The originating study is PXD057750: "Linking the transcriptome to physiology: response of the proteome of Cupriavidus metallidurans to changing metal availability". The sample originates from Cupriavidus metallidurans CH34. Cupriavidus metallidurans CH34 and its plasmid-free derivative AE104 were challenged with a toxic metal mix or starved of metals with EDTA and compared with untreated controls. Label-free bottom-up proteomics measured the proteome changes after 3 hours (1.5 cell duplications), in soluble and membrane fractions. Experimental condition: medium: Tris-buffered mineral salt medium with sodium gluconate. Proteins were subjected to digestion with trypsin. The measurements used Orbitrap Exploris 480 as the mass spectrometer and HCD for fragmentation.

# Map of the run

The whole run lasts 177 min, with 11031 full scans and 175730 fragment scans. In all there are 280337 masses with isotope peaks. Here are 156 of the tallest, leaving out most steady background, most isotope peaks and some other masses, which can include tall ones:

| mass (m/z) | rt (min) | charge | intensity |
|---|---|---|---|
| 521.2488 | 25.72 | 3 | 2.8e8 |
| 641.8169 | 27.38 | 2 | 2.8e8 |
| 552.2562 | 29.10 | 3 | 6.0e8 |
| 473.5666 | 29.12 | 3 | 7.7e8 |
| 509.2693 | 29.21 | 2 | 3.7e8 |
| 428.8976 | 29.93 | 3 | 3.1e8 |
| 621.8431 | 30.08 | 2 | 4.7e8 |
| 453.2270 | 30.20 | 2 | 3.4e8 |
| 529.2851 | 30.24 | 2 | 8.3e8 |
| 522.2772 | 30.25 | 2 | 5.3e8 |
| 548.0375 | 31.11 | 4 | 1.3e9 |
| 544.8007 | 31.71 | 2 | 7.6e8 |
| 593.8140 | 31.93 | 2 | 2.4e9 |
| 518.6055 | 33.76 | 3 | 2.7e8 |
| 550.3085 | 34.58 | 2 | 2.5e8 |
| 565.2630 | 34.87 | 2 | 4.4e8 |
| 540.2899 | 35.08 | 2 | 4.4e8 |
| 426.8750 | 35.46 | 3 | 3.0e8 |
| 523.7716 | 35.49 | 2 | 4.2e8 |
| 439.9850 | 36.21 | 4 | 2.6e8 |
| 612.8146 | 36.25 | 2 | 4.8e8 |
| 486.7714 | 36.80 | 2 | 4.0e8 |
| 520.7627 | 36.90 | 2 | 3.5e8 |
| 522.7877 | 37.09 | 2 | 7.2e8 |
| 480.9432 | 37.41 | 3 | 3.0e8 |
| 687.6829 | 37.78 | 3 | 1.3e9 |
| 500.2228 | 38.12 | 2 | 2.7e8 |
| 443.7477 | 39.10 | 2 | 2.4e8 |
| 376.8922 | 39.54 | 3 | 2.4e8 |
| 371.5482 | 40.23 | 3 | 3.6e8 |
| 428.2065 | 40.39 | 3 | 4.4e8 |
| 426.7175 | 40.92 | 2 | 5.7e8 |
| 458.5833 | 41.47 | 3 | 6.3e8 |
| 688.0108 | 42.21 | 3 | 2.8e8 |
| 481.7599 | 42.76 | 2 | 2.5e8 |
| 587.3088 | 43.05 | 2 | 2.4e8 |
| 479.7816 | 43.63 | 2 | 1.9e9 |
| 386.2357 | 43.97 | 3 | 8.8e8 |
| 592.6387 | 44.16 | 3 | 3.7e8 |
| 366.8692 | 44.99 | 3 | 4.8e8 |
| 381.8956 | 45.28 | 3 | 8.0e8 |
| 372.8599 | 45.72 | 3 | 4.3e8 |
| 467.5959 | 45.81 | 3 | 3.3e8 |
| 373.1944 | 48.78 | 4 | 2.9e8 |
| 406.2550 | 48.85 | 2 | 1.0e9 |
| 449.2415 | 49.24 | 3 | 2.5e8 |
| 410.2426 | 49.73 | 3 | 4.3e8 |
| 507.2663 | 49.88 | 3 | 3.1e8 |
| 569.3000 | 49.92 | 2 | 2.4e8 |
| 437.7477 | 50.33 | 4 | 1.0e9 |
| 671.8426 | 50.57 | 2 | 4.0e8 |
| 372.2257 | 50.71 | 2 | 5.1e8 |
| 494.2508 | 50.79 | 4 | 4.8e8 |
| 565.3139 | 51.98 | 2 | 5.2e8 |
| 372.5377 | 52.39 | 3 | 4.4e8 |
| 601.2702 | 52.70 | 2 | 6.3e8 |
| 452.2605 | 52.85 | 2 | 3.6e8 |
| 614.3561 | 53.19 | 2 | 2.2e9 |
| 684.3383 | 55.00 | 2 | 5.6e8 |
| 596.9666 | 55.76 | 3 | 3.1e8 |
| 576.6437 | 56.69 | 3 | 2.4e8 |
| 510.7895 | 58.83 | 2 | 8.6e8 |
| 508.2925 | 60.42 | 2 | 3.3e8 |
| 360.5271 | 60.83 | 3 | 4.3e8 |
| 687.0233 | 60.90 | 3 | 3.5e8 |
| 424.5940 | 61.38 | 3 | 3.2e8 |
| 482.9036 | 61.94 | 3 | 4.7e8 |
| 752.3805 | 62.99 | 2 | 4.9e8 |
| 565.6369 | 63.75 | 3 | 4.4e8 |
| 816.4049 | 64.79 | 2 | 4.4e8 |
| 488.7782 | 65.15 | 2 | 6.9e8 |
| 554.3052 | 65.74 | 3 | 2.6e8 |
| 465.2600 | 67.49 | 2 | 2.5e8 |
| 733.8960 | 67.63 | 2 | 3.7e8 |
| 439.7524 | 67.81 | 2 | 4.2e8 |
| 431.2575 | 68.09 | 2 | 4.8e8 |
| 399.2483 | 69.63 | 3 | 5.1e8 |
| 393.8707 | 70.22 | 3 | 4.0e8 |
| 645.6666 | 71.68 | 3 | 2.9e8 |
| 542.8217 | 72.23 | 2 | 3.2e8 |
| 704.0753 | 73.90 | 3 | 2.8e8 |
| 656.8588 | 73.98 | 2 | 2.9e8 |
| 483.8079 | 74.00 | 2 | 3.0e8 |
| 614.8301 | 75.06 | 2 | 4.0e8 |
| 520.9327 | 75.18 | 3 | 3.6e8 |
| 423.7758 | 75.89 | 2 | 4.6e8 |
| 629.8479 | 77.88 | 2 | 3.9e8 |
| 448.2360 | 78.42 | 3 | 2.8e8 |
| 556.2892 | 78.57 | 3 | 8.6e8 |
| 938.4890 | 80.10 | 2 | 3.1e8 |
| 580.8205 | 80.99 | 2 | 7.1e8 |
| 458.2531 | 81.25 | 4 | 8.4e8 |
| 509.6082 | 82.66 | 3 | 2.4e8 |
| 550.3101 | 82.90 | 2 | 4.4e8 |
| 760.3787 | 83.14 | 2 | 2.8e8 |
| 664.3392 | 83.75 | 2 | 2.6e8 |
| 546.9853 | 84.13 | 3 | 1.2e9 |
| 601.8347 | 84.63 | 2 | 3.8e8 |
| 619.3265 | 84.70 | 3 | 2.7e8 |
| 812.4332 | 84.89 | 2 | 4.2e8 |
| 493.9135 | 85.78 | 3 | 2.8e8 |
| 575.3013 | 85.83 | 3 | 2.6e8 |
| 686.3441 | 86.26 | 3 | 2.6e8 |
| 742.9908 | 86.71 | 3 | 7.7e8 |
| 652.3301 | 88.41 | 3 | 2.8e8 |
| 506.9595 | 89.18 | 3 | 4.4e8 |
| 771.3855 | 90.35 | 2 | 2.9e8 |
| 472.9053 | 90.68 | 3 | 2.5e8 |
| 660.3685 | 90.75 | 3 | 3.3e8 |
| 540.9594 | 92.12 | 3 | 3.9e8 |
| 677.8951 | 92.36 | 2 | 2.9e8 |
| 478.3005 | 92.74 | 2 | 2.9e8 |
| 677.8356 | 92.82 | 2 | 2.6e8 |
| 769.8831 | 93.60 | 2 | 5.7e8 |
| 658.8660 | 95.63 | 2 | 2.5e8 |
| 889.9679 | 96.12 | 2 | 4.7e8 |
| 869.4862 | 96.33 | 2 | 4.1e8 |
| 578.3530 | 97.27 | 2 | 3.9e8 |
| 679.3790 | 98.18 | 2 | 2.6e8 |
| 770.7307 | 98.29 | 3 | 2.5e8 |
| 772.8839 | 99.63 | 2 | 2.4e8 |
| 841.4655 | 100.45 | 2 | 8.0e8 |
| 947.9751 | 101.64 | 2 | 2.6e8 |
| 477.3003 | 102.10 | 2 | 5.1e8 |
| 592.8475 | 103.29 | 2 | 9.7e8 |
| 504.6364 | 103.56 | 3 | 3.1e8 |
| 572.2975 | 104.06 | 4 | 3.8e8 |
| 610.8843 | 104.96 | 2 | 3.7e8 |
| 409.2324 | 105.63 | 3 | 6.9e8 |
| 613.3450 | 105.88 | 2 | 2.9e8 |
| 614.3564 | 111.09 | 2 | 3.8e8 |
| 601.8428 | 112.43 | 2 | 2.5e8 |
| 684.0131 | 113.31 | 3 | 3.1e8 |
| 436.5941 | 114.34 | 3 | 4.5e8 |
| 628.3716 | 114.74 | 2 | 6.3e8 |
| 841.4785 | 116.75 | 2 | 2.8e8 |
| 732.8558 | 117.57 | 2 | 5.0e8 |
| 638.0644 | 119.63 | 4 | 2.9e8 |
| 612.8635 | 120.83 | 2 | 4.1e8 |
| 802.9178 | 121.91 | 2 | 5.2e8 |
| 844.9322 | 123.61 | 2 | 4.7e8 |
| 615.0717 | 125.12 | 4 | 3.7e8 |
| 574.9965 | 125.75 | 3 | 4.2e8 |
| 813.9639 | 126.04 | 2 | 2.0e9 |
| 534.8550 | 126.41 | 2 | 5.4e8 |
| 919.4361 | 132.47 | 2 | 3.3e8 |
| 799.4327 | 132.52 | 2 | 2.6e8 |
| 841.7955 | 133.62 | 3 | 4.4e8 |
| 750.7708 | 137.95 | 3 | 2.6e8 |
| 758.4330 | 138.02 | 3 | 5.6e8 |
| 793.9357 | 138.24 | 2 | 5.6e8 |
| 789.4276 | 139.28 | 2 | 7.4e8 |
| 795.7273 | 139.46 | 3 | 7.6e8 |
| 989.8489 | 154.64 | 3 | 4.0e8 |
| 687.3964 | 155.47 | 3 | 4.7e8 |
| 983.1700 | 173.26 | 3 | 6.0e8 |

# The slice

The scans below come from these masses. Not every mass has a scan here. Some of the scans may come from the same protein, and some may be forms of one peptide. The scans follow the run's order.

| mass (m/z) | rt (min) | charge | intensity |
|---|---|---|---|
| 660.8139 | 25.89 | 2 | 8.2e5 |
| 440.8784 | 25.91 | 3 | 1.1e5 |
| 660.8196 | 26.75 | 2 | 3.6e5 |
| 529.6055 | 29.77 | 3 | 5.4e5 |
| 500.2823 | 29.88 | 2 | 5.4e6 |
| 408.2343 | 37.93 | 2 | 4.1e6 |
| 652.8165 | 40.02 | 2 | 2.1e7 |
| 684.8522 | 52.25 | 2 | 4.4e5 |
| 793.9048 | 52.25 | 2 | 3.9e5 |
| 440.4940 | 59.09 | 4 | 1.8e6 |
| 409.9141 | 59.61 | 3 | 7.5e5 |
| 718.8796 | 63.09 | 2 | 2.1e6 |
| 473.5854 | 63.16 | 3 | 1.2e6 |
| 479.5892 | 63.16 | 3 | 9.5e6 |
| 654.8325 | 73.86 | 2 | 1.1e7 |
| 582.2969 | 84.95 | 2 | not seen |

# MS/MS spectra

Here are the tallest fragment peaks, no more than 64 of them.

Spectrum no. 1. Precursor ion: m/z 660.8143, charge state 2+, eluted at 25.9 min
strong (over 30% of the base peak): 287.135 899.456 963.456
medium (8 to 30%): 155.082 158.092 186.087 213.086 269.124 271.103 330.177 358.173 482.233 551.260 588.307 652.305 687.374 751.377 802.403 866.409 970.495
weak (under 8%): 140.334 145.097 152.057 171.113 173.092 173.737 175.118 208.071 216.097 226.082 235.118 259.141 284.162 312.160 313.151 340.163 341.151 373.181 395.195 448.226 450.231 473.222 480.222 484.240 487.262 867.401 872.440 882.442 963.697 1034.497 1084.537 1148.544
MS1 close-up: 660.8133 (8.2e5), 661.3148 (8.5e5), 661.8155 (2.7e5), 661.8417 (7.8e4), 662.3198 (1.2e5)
Top hit: ATNAPDVTASM[Oxidation]AR
Assignment confidence: almost certain, 99%
From: Extra-cytoplasmic solute receptor (bug, Q1LDG7)
Annotation:
ion	m/z
a2+	145.097
b2-H2O+	155.082
y1-NH3+	158.092
b2+	173.092
y1+	175.118
internal NA	186.087
internal PD	213.086
internal TN	216.097
a3+	259.141
b3-H2O+	269.124
b3+	287.135
a4+	330.177
b4-H2O+	340.163
b4-NH3+	341.151
b4+	358.173
y9-CH4SO++	450.231
y9-H2O++	473.222
y4+	480.222
y9++	482.233
internal PDVTA	484.240
y5-CH4SO+	487.262
y5+	551.260
y6-CH4SO+	588.307
y6+	652.305
y7-CH4SO+	687.374
y7+	751.377
y8-CH4SO+	802.403
y8+	866.409
y9-CH4SO+	899.456
y9+	963.456
y10-CH4SO+	970.495
y10+	1034.497
y11-CH4SO+	1084.537
y11+	1148.544

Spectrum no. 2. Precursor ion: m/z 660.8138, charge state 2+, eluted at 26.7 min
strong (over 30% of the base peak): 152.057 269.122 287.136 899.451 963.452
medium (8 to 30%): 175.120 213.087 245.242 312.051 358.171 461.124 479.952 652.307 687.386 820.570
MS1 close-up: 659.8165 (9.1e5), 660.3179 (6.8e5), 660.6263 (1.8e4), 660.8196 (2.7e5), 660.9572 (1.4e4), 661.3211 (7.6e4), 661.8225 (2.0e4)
Same precursor as scan 1. Recurring here: scan 1's b3+, b4+, y1+, y6+ and y9+.
Top hit: ATNAPDVTASM[Oxidation]AR
Assignment confidence: highly likely, 90%
From: Extra-cytoplasmic solute receptor (bug, Q1LDG7)
Annotation:
ion	m/z
y1+	175.120
internal PD	213.087
b3-H2O+	269.122
b3+	287.136
b4+	358.171
y6+	652.307
y9-CH4SO+	899.451
y9+	963.452

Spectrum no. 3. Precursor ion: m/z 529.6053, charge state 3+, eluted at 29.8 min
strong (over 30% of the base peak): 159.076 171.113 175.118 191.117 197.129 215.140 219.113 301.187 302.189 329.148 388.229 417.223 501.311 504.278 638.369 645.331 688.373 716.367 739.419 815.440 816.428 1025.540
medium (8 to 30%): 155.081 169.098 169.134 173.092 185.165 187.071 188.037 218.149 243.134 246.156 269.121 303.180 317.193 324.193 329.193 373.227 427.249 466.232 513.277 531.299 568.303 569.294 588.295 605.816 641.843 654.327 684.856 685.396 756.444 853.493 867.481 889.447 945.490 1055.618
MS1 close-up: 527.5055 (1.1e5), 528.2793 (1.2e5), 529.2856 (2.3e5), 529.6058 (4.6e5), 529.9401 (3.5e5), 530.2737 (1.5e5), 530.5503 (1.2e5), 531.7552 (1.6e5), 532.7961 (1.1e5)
Top hit: FASAGQGTQTHLAAAR
Assignment confidence: almost certain, 99%
From: Extra-cytoplasmic solute receptor (bug, Q1LDG7)
Annotation:
ion	m/z
y1+	175.118
a2+	191.117
b2+	219.113
y2+	246.156
y3+	317.193
y4+	388.229
y5+	501.311
y10-H2O++	504.278
y10++	513.277
y11-H2O++	568.303
y12++	605.816
y6+	638.369
y14++	684.856
y7+	739.419
y8+	867.481
y10+	1025.540

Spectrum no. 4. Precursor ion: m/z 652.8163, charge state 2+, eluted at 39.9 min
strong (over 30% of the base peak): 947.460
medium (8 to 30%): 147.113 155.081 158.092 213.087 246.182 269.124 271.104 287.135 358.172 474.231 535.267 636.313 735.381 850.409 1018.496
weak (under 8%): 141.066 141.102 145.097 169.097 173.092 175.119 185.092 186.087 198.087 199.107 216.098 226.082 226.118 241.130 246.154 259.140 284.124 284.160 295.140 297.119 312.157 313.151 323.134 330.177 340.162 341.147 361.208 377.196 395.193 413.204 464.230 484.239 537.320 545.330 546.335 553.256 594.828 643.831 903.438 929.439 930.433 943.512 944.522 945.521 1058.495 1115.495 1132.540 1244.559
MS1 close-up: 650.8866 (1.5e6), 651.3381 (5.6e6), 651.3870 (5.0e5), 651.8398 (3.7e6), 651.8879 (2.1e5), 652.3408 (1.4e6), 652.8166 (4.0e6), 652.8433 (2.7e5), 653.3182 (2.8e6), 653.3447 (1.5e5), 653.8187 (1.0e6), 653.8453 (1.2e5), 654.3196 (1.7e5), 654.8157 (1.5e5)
Against scan 2, this peptide measures about 16.00 Da lighter. Shared peaks include scan 2's b3+, b4+ and y1+. Shifted by that mass: that scan's y6+ to 636.313, y9+ to 947.460.
Top hit: ATNAPDVTASMAR
Assignment confidence: almost certain, 99%
From: Extra-cytoplasmic solute receptor (bug, Q1LDG7)
Annotation:
ion	m/z
internal AP-CO	141.102
a2+	145.097
b2-H2O+	155.081
y1-NH3+	158.092
internal AP	169.097
b2+	173.092
y1+	175.119
internal PD-CO	185.092
internal NA	186.087
internal TN-H2O	198.087
internal PD	213.087
internal TN	216.098
y2+	246.154
a3+	259.140
b3-H2O+	269.124
internal APD	284.124
b3+	287.135
internal PDV	312.157
a4+	330.177
b4-H2O+	340.162
b4-NH3+	341.147
b4+	358.172
y3+	377.196
internal PDVT	413.204
y4+	464.230
y9++	474.231
internal PDVTA	484.239
y5+	535.267
y6+	636.313
y7+	735.381
y8+	850.409
y9-NH3+	930.433
y9+	947.460
y10+	1018.496
y11+	1132.540

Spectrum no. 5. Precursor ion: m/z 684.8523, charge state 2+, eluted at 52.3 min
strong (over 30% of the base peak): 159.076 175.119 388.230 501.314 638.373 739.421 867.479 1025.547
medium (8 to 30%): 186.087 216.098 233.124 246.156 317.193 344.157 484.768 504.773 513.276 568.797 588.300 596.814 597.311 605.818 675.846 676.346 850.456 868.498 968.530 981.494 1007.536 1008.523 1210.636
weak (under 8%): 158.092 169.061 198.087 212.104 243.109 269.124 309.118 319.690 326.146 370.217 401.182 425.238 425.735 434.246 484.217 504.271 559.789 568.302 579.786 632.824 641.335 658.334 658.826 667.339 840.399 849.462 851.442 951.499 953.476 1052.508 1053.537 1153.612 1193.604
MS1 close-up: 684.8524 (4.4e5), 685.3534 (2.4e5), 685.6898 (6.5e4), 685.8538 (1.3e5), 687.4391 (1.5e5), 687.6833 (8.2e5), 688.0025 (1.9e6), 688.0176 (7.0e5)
Against scan 3, the neutral mass is about 218.10 Da lighter. Shared peaks include that scan's y4+, y5+, y6+, y7+, y8+, y10+, y10++ and y12++.
Top hit: SAGQGTQTHLAAAR
Assignment confidence: almost certain, 99%
From: Extra-cytoplasmic solute receptor (bug, Q1LDG7)
Annotation:
ion	m/z
y1-NH3+	158.092
b2+	159.076
y1+	175.119
internal GQ	186.087
b3-H2O+	198.087
b3+	216.098
internal GQG	243.109
y2+	246.156
y3+	317.193
b4-H2O+	326.146
b4+	344.157
y7++	370.217
y4+	388.230
b5+	401.182
y8-H2O++	425.238
y8-NH3++	425.735
y8++	434.246
b6-H2O+	484.217
y9++	484.768
y5+	501.314
y10-H2O++	504.271
y10++	513.276
y11-H2O++	568.302
y11-NH3++	568.797
y12-H2O++	596.814
y12-NH3++	597.311
y12++	605.818
y13-NH3++	632.824
y6+	638.373
y13++	641.335
prec-H2O++	675.846
prec-NH3++	676.346
y7+	739.421
y8-H2O+	849.462
y8-NH3+	850.456
y8+	867.479
y9-NH3+	951.499
y9+	968.530
y10-H2O+	1007.536
y10-NH3+	1008.523
y10+	1025.547
b11+	1052.508
y11+	1153.612
y12-NH3+	1193.604
y12+	1210.636

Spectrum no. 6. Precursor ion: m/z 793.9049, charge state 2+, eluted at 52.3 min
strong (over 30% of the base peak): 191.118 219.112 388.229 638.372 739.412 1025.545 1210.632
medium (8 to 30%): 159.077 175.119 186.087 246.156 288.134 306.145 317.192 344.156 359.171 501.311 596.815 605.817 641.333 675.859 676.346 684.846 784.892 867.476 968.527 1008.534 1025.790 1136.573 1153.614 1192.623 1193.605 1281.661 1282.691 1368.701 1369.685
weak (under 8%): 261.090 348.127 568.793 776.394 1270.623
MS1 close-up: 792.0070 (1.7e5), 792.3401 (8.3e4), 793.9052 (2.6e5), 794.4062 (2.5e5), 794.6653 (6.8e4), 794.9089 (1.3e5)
Same neutral mass as scan 3, in a different charge state, but 22 min later. Recurring here: that scan's y4+, y5+, y6+, y7+, y8+, y10+, y12++ and y14++.
Top hit: FASAGQGTQTHLAAAR
Assignment confidence: almost certain, 99%
From: Extra-cytoplasmic solute receptor (bug, Q1LDG7)
Annotation:
ion	m/z
internal AS	159.077
y1+	175.119
internal GQ	186.087
a2+	191.118
b2+	219.112
y2+	246.156
b3-H2O+	288.134
b3+	306.145
y3+	317.192
internal SAGQ	344.156
b4-H2O+	359.171
y4+	388.229
y5+	501.311
y11-NH3++	568.793
y12-H2O++	596.815
y12++	605.817
y6+	638.372
y13++	641.333
y14-NH3++	676.346
y14++	684.846
y7+	739.412
prec-H2O++	784.892
y8+	867.476
y9+	968.527
y10-NH3+	1008.534
y10+	1025.545
y11-NH3+	1136.573
y11+	1153.614
y12-H2O+	1192.623
y12-NH3+	1193.605
y12+	1210.632
b13+	1270.623
y13+	1281.661
y14+	1368.701

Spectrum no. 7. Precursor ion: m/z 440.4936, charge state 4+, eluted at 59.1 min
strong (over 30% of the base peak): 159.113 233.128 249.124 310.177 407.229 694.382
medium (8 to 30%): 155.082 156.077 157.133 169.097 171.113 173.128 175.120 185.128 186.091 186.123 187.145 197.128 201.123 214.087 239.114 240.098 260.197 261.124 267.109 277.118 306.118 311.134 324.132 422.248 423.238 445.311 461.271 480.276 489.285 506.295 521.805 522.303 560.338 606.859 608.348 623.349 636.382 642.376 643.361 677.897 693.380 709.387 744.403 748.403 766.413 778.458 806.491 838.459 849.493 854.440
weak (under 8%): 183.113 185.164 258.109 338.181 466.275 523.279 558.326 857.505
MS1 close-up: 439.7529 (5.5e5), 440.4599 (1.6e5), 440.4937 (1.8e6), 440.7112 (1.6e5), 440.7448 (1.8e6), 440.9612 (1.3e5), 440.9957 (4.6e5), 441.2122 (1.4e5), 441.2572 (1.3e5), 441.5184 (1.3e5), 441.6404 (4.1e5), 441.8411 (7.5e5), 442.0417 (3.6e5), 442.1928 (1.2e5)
Top hit: FEQAAGIK[Carbamidomethyl]LTHVPYK
Assignment confidence: more likely than not, 70%
From: Extra-cytoplasmic solute receptor (bug, Q1LDG7), if the peptide is right
Annotation:
ion	m/z
a2+	249.124
b2+	277.118
y2+	310.177
internal THV	338.181
y3+	407.229
y4+	506.295
y8++	521.805
y8++ 13C	522.303
y10++	606.859
y11++	642.376
y5+	643.361
y12++	677.897
y6+	744.403

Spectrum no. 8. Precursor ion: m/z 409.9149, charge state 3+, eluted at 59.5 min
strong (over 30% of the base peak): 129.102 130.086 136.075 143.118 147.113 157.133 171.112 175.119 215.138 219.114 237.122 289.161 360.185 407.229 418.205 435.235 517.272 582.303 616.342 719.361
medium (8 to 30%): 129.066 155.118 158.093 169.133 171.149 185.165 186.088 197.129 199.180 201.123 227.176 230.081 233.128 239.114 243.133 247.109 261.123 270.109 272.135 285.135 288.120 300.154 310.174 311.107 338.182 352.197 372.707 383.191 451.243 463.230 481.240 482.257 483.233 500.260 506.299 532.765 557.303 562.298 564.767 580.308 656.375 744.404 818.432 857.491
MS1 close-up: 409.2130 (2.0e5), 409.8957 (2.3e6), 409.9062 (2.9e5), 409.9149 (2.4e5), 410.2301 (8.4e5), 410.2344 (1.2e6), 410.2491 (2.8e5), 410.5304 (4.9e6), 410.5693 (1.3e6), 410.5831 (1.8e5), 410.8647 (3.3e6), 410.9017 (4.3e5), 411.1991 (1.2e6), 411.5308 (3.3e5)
Top hit: AGIKLTHVPYK selected as M+1
Assignment confidence: highly likely, 85%
Also possible: AGIKITHVPYK selected as M+1 (less likely, 10%)
From: Extra-cytoplasmic solute receptor (bug, Q1LDG7)
Annotation for the leading candidate:
ion	m/z
b2+	129.066
y1-H2O+	129.102
y1-NH3+	130.086
imm(Y)	136.075
y1+	147.113
y2+	310.174
y6++	372.707
y3+	407.229
y4+	506.299
y6+	744.404
y7+	857.491

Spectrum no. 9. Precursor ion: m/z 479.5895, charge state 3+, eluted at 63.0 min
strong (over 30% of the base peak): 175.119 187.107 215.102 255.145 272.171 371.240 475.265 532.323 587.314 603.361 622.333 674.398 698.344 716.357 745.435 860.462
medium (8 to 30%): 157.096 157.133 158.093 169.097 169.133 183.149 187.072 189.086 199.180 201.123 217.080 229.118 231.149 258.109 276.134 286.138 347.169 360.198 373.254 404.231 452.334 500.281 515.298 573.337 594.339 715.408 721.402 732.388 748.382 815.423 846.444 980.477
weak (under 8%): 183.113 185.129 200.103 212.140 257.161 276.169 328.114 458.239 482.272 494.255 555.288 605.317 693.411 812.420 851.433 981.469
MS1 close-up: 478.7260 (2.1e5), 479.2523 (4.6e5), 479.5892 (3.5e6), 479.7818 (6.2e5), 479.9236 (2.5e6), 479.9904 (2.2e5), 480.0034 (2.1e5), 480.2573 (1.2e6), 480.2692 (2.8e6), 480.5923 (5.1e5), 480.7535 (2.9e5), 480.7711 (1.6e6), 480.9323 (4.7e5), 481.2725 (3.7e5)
Top hit: KFQAFVESEVPR
Assignment confidence: almost certain, 99%
From: Extra-cytoplasmic solute receptor (bug, Q1LDG7)
Annotation:
ion	m/z
y1-NH3+	158.093
y1+	175.119
internal ES-CO	189.086
internal QA	200.103
internal VE-CO	201.123
internal ES	217.080
internal VE	229.118
y2-NH3+	255.145
y2+	272.171
internal FQ	276.134
b2+	276.169
internal FQA	347.169
y3+	371.240
b3+	404.231
b4-NH3+	458.239
b4+	475.265
y4-H2O+	482.272
y4+	500.281
y5+	587.314
a5+	594.339
b5+	622.333
a6+	693.411
y6-H2O+	698.344
y6+	716.357
b6+	721.402
y7+	815.423
Likely co-fragmented peptide: VDAAAPLFR/2 at m/z 480.27, with b2+ 215.102, b3+ 286.138, y4+ 532.323, y5+ 603.361, y6+ 674.398, y7+ 745.435, y8+ 860.462

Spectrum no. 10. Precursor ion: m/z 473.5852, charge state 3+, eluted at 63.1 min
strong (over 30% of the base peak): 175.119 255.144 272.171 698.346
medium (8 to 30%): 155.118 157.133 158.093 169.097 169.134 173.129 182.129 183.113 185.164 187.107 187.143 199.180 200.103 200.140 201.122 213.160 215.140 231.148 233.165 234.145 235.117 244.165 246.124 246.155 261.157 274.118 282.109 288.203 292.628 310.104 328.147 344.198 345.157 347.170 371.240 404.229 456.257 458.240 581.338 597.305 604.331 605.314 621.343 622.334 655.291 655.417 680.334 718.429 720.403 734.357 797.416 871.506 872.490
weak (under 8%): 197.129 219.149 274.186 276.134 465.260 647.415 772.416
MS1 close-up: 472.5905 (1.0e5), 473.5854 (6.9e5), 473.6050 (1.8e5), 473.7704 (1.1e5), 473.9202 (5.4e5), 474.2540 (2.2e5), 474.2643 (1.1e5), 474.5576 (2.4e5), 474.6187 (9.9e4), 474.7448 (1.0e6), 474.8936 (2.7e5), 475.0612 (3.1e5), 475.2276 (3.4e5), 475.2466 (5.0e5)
Top hit: KFQAFVES[Dehydrated]EVPR
Assignment confidence: about even, 40%
Also possible: KFQAFVE[Dehydrated]SEVPR (less likely, 25%); KFQAFVESE[Dehydrated]VPR (less likely, 25%)
From: Extra-cytoplasmic solute receptor (bug, Q1LDG7)
Annotation for the leading candidate:
ion	m/z
y1-NH3+	158.093
y1+	175.119
y2-NH3+	255.144
y2+	272.171
internal FQA	347.170
y3+	371.240
b3+	404.229
b4-NH3+	458.240
b5+	622.334
y6-H2O+	680.334
y6+	698.346
y7+	797.416

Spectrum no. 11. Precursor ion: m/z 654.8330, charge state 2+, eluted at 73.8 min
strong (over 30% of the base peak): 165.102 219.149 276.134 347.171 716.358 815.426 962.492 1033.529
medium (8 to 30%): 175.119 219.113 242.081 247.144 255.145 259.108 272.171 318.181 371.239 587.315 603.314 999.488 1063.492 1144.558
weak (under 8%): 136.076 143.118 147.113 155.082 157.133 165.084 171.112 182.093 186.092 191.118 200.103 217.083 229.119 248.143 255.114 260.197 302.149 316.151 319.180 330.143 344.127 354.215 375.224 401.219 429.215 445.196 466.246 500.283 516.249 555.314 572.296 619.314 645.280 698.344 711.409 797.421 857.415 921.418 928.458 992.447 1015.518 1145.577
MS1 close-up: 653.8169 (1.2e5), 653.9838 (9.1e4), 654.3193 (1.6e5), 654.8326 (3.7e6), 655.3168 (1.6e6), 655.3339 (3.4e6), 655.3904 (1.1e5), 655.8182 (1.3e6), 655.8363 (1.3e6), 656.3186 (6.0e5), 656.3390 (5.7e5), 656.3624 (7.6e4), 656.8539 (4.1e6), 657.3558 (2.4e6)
Against scan 9, the neutral mass is about 128.10 Da lighter. Recurring here: scan 9's y1+, y2+, y3+, y4+, y5+, y6+ and y7+. Moved by the same mass: that scan's b3+ to 276.134 (b2+ here), b4+ to 347.171 (b3+ here).
Top hit: FQAFVESEVPR
Assignment confidence: almost certain, 99%
From: Extra-cytoplasmic solute receptor (bug, Q1LDG7)
Annotation:
ion	m/z
y1+	175.119
internal AF-CO	191.118
internal QA	200.103
internal ES	217.083
internal AF	219.113
internal VE	229.119
a2+	248.143
y2-NH3+	255.145
b2-NH3+	259.108
y2+	272.171
b2+	276.134
internal VES	316.151
a3+	319.180
b3-NH3+	330.143
b3+	347.171
y3-NH3+	354.215
y3+	371.239
internal VESE	445.196
y4+	500.283
y10-H2O++	572.296
y5+	587.315
y6-H2O+	698.344
y6+	716.358
y7-H2O+	797.421
y7+	815.426
y8+	962.492
y9-H2O+	1015.518
y9+	1033.529
y10-NH3+	1144.558
Likely co-fragmented peptide: FVAAGMNPM[Oxidation]DLK/2 at m/z 655.32, with y1+ 147.113, b2+ 247.144, y2+ 260.197, b3+ 318.181, y3+ 375.224, y5+ 619.314, y8+ 921.418, y10+ 1063.492

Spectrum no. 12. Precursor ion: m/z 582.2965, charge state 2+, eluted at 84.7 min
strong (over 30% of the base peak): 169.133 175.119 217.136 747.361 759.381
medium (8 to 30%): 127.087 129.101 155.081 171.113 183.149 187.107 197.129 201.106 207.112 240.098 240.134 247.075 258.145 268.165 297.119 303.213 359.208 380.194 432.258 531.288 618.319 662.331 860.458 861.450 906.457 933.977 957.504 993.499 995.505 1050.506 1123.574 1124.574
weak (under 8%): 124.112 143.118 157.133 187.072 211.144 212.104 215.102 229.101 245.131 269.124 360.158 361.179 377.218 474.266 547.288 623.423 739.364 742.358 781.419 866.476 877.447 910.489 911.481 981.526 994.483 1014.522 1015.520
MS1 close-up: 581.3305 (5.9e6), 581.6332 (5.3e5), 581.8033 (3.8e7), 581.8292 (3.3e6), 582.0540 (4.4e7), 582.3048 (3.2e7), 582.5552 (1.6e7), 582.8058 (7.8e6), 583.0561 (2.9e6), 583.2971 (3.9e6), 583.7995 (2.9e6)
Top hit: IGSFPMGLADR
Assignment confidence: almost certain, 99%
From: Extra-cytoplasmic solute receptor (bug, Q1LDG7)
Annotation:
ion	m/z
a2+	143.118
b2+	171.113
y1+	175.119
b3-H2O+	240.134
b3+	258.145
y3+	361.179
y7++	380.194
y4+	474.266
y5+	531.288
y6+	662.331
y7-NH3+	742.358
y7+	759.381
y8+	906.457
y10+	1050.506
Likely co-fragmented peptide: IMDVLGRPIDEAGPIEADEKR/4 at m/z 581.80, with b2+ 245.131, y2+ 303.213, b3+ 360.158, y3+ 432.258, y5+ 618.319, y6+ 747.361, y8+ 957.504, y9+ 1014.522

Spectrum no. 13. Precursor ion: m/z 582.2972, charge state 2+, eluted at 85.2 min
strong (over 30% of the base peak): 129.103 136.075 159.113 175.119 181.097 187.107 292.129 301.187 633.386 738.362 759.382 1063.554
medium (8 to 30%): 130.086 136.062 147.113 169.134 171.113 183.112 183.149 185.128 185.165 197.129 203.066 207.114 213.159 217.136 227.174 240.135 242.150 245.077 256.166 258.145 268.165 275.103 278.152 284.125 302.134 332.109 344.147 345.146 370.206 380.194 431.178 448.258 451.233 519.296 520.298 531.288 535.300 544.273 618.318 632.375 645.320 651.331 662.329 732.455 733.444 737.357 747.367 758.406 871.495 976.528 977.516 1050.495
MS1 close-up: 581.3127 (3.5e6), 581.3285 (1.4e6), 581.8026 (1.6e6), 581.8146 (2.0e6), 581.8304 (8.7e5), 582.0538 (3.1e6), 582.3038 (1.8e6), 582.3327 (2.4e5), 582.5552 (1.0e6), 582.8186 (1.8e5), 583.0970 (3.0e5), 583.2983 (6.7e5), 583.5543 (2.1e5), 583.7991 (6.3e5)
The same precursor as scan 12. Shared peaks include that scan's b2+, b3+, y1+, y5+, y6+, y7+, y7++ and y10+.
Top hit: IGSFPMGLADR
Assignment confidence: almost certain, 99%
From: Extra-cytoplasmic solute receptor (bug, Q1LDG7)
Annotation:
ion	m/z
b2+	171.113
y1+	175.119
b3-H2O+	240.135
internal GLA	242.150
b3+	258.145
internal GSF	292.129
y7++	380.194
y5+	531.288
y6+	662.329
y7+	759.382
y10+	1050.495

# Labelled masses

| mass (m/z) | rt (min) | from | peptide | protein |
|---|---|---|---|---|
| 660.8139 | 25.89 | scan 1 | ATNAPDVTASM[Oxidation]AR | bug |
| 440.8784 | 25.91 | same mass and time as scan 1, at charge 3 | ATNAPDVTASM[Oxidation]AR | bug |
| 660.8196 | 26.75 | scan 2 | ATNAPDVTASM[Oxidation]AR | bug |
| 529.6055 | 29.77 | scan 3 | FASAGQGTQTHLAAAR | bug |
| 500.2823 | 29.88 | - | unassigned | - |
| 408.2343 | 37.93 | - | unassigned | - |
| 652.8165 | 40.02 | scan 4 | ATNAPDVTASMAR | bug |
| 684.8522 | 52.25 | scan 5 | SAGQGTQTHLAAAR | bug |
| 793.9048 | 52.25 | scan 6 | FASAGQGTQTHLAAAR | bug |
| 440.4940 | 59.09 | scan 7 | FEQAAGIK[Carbamidomethyl]LTHVPYK (uncertain) | bug, if the peptide is right |
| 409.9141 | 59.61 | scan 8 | AGIKLTHVPYK selected as M+1 | bug |
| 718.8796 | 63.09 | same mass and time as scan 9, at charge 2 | KFQAFVESEVPR | bug |
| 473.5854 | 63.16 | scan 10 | KFQAFVES[Dehydrated]EVPR (site uncertain) | bug |
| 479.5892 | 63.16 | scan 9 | KFQAFVESEVPR | bug |
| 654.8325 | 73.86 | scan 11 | FQAFVESEVPR | bug |
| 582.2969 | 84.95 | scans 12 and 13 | IGSFPMGLADR | bug |

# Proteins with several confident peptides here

- Scans 1, 2, 3, 4, 5, 6, 8, 9, 10, 11, 12 and 13: 7 peptides of Extra-cytoplasmic solute receptor (bug, Q1LDG7). These scans cover residues 159-174, 179-189 and 279-314 of its 327 residues. Scan 7 may belong here too.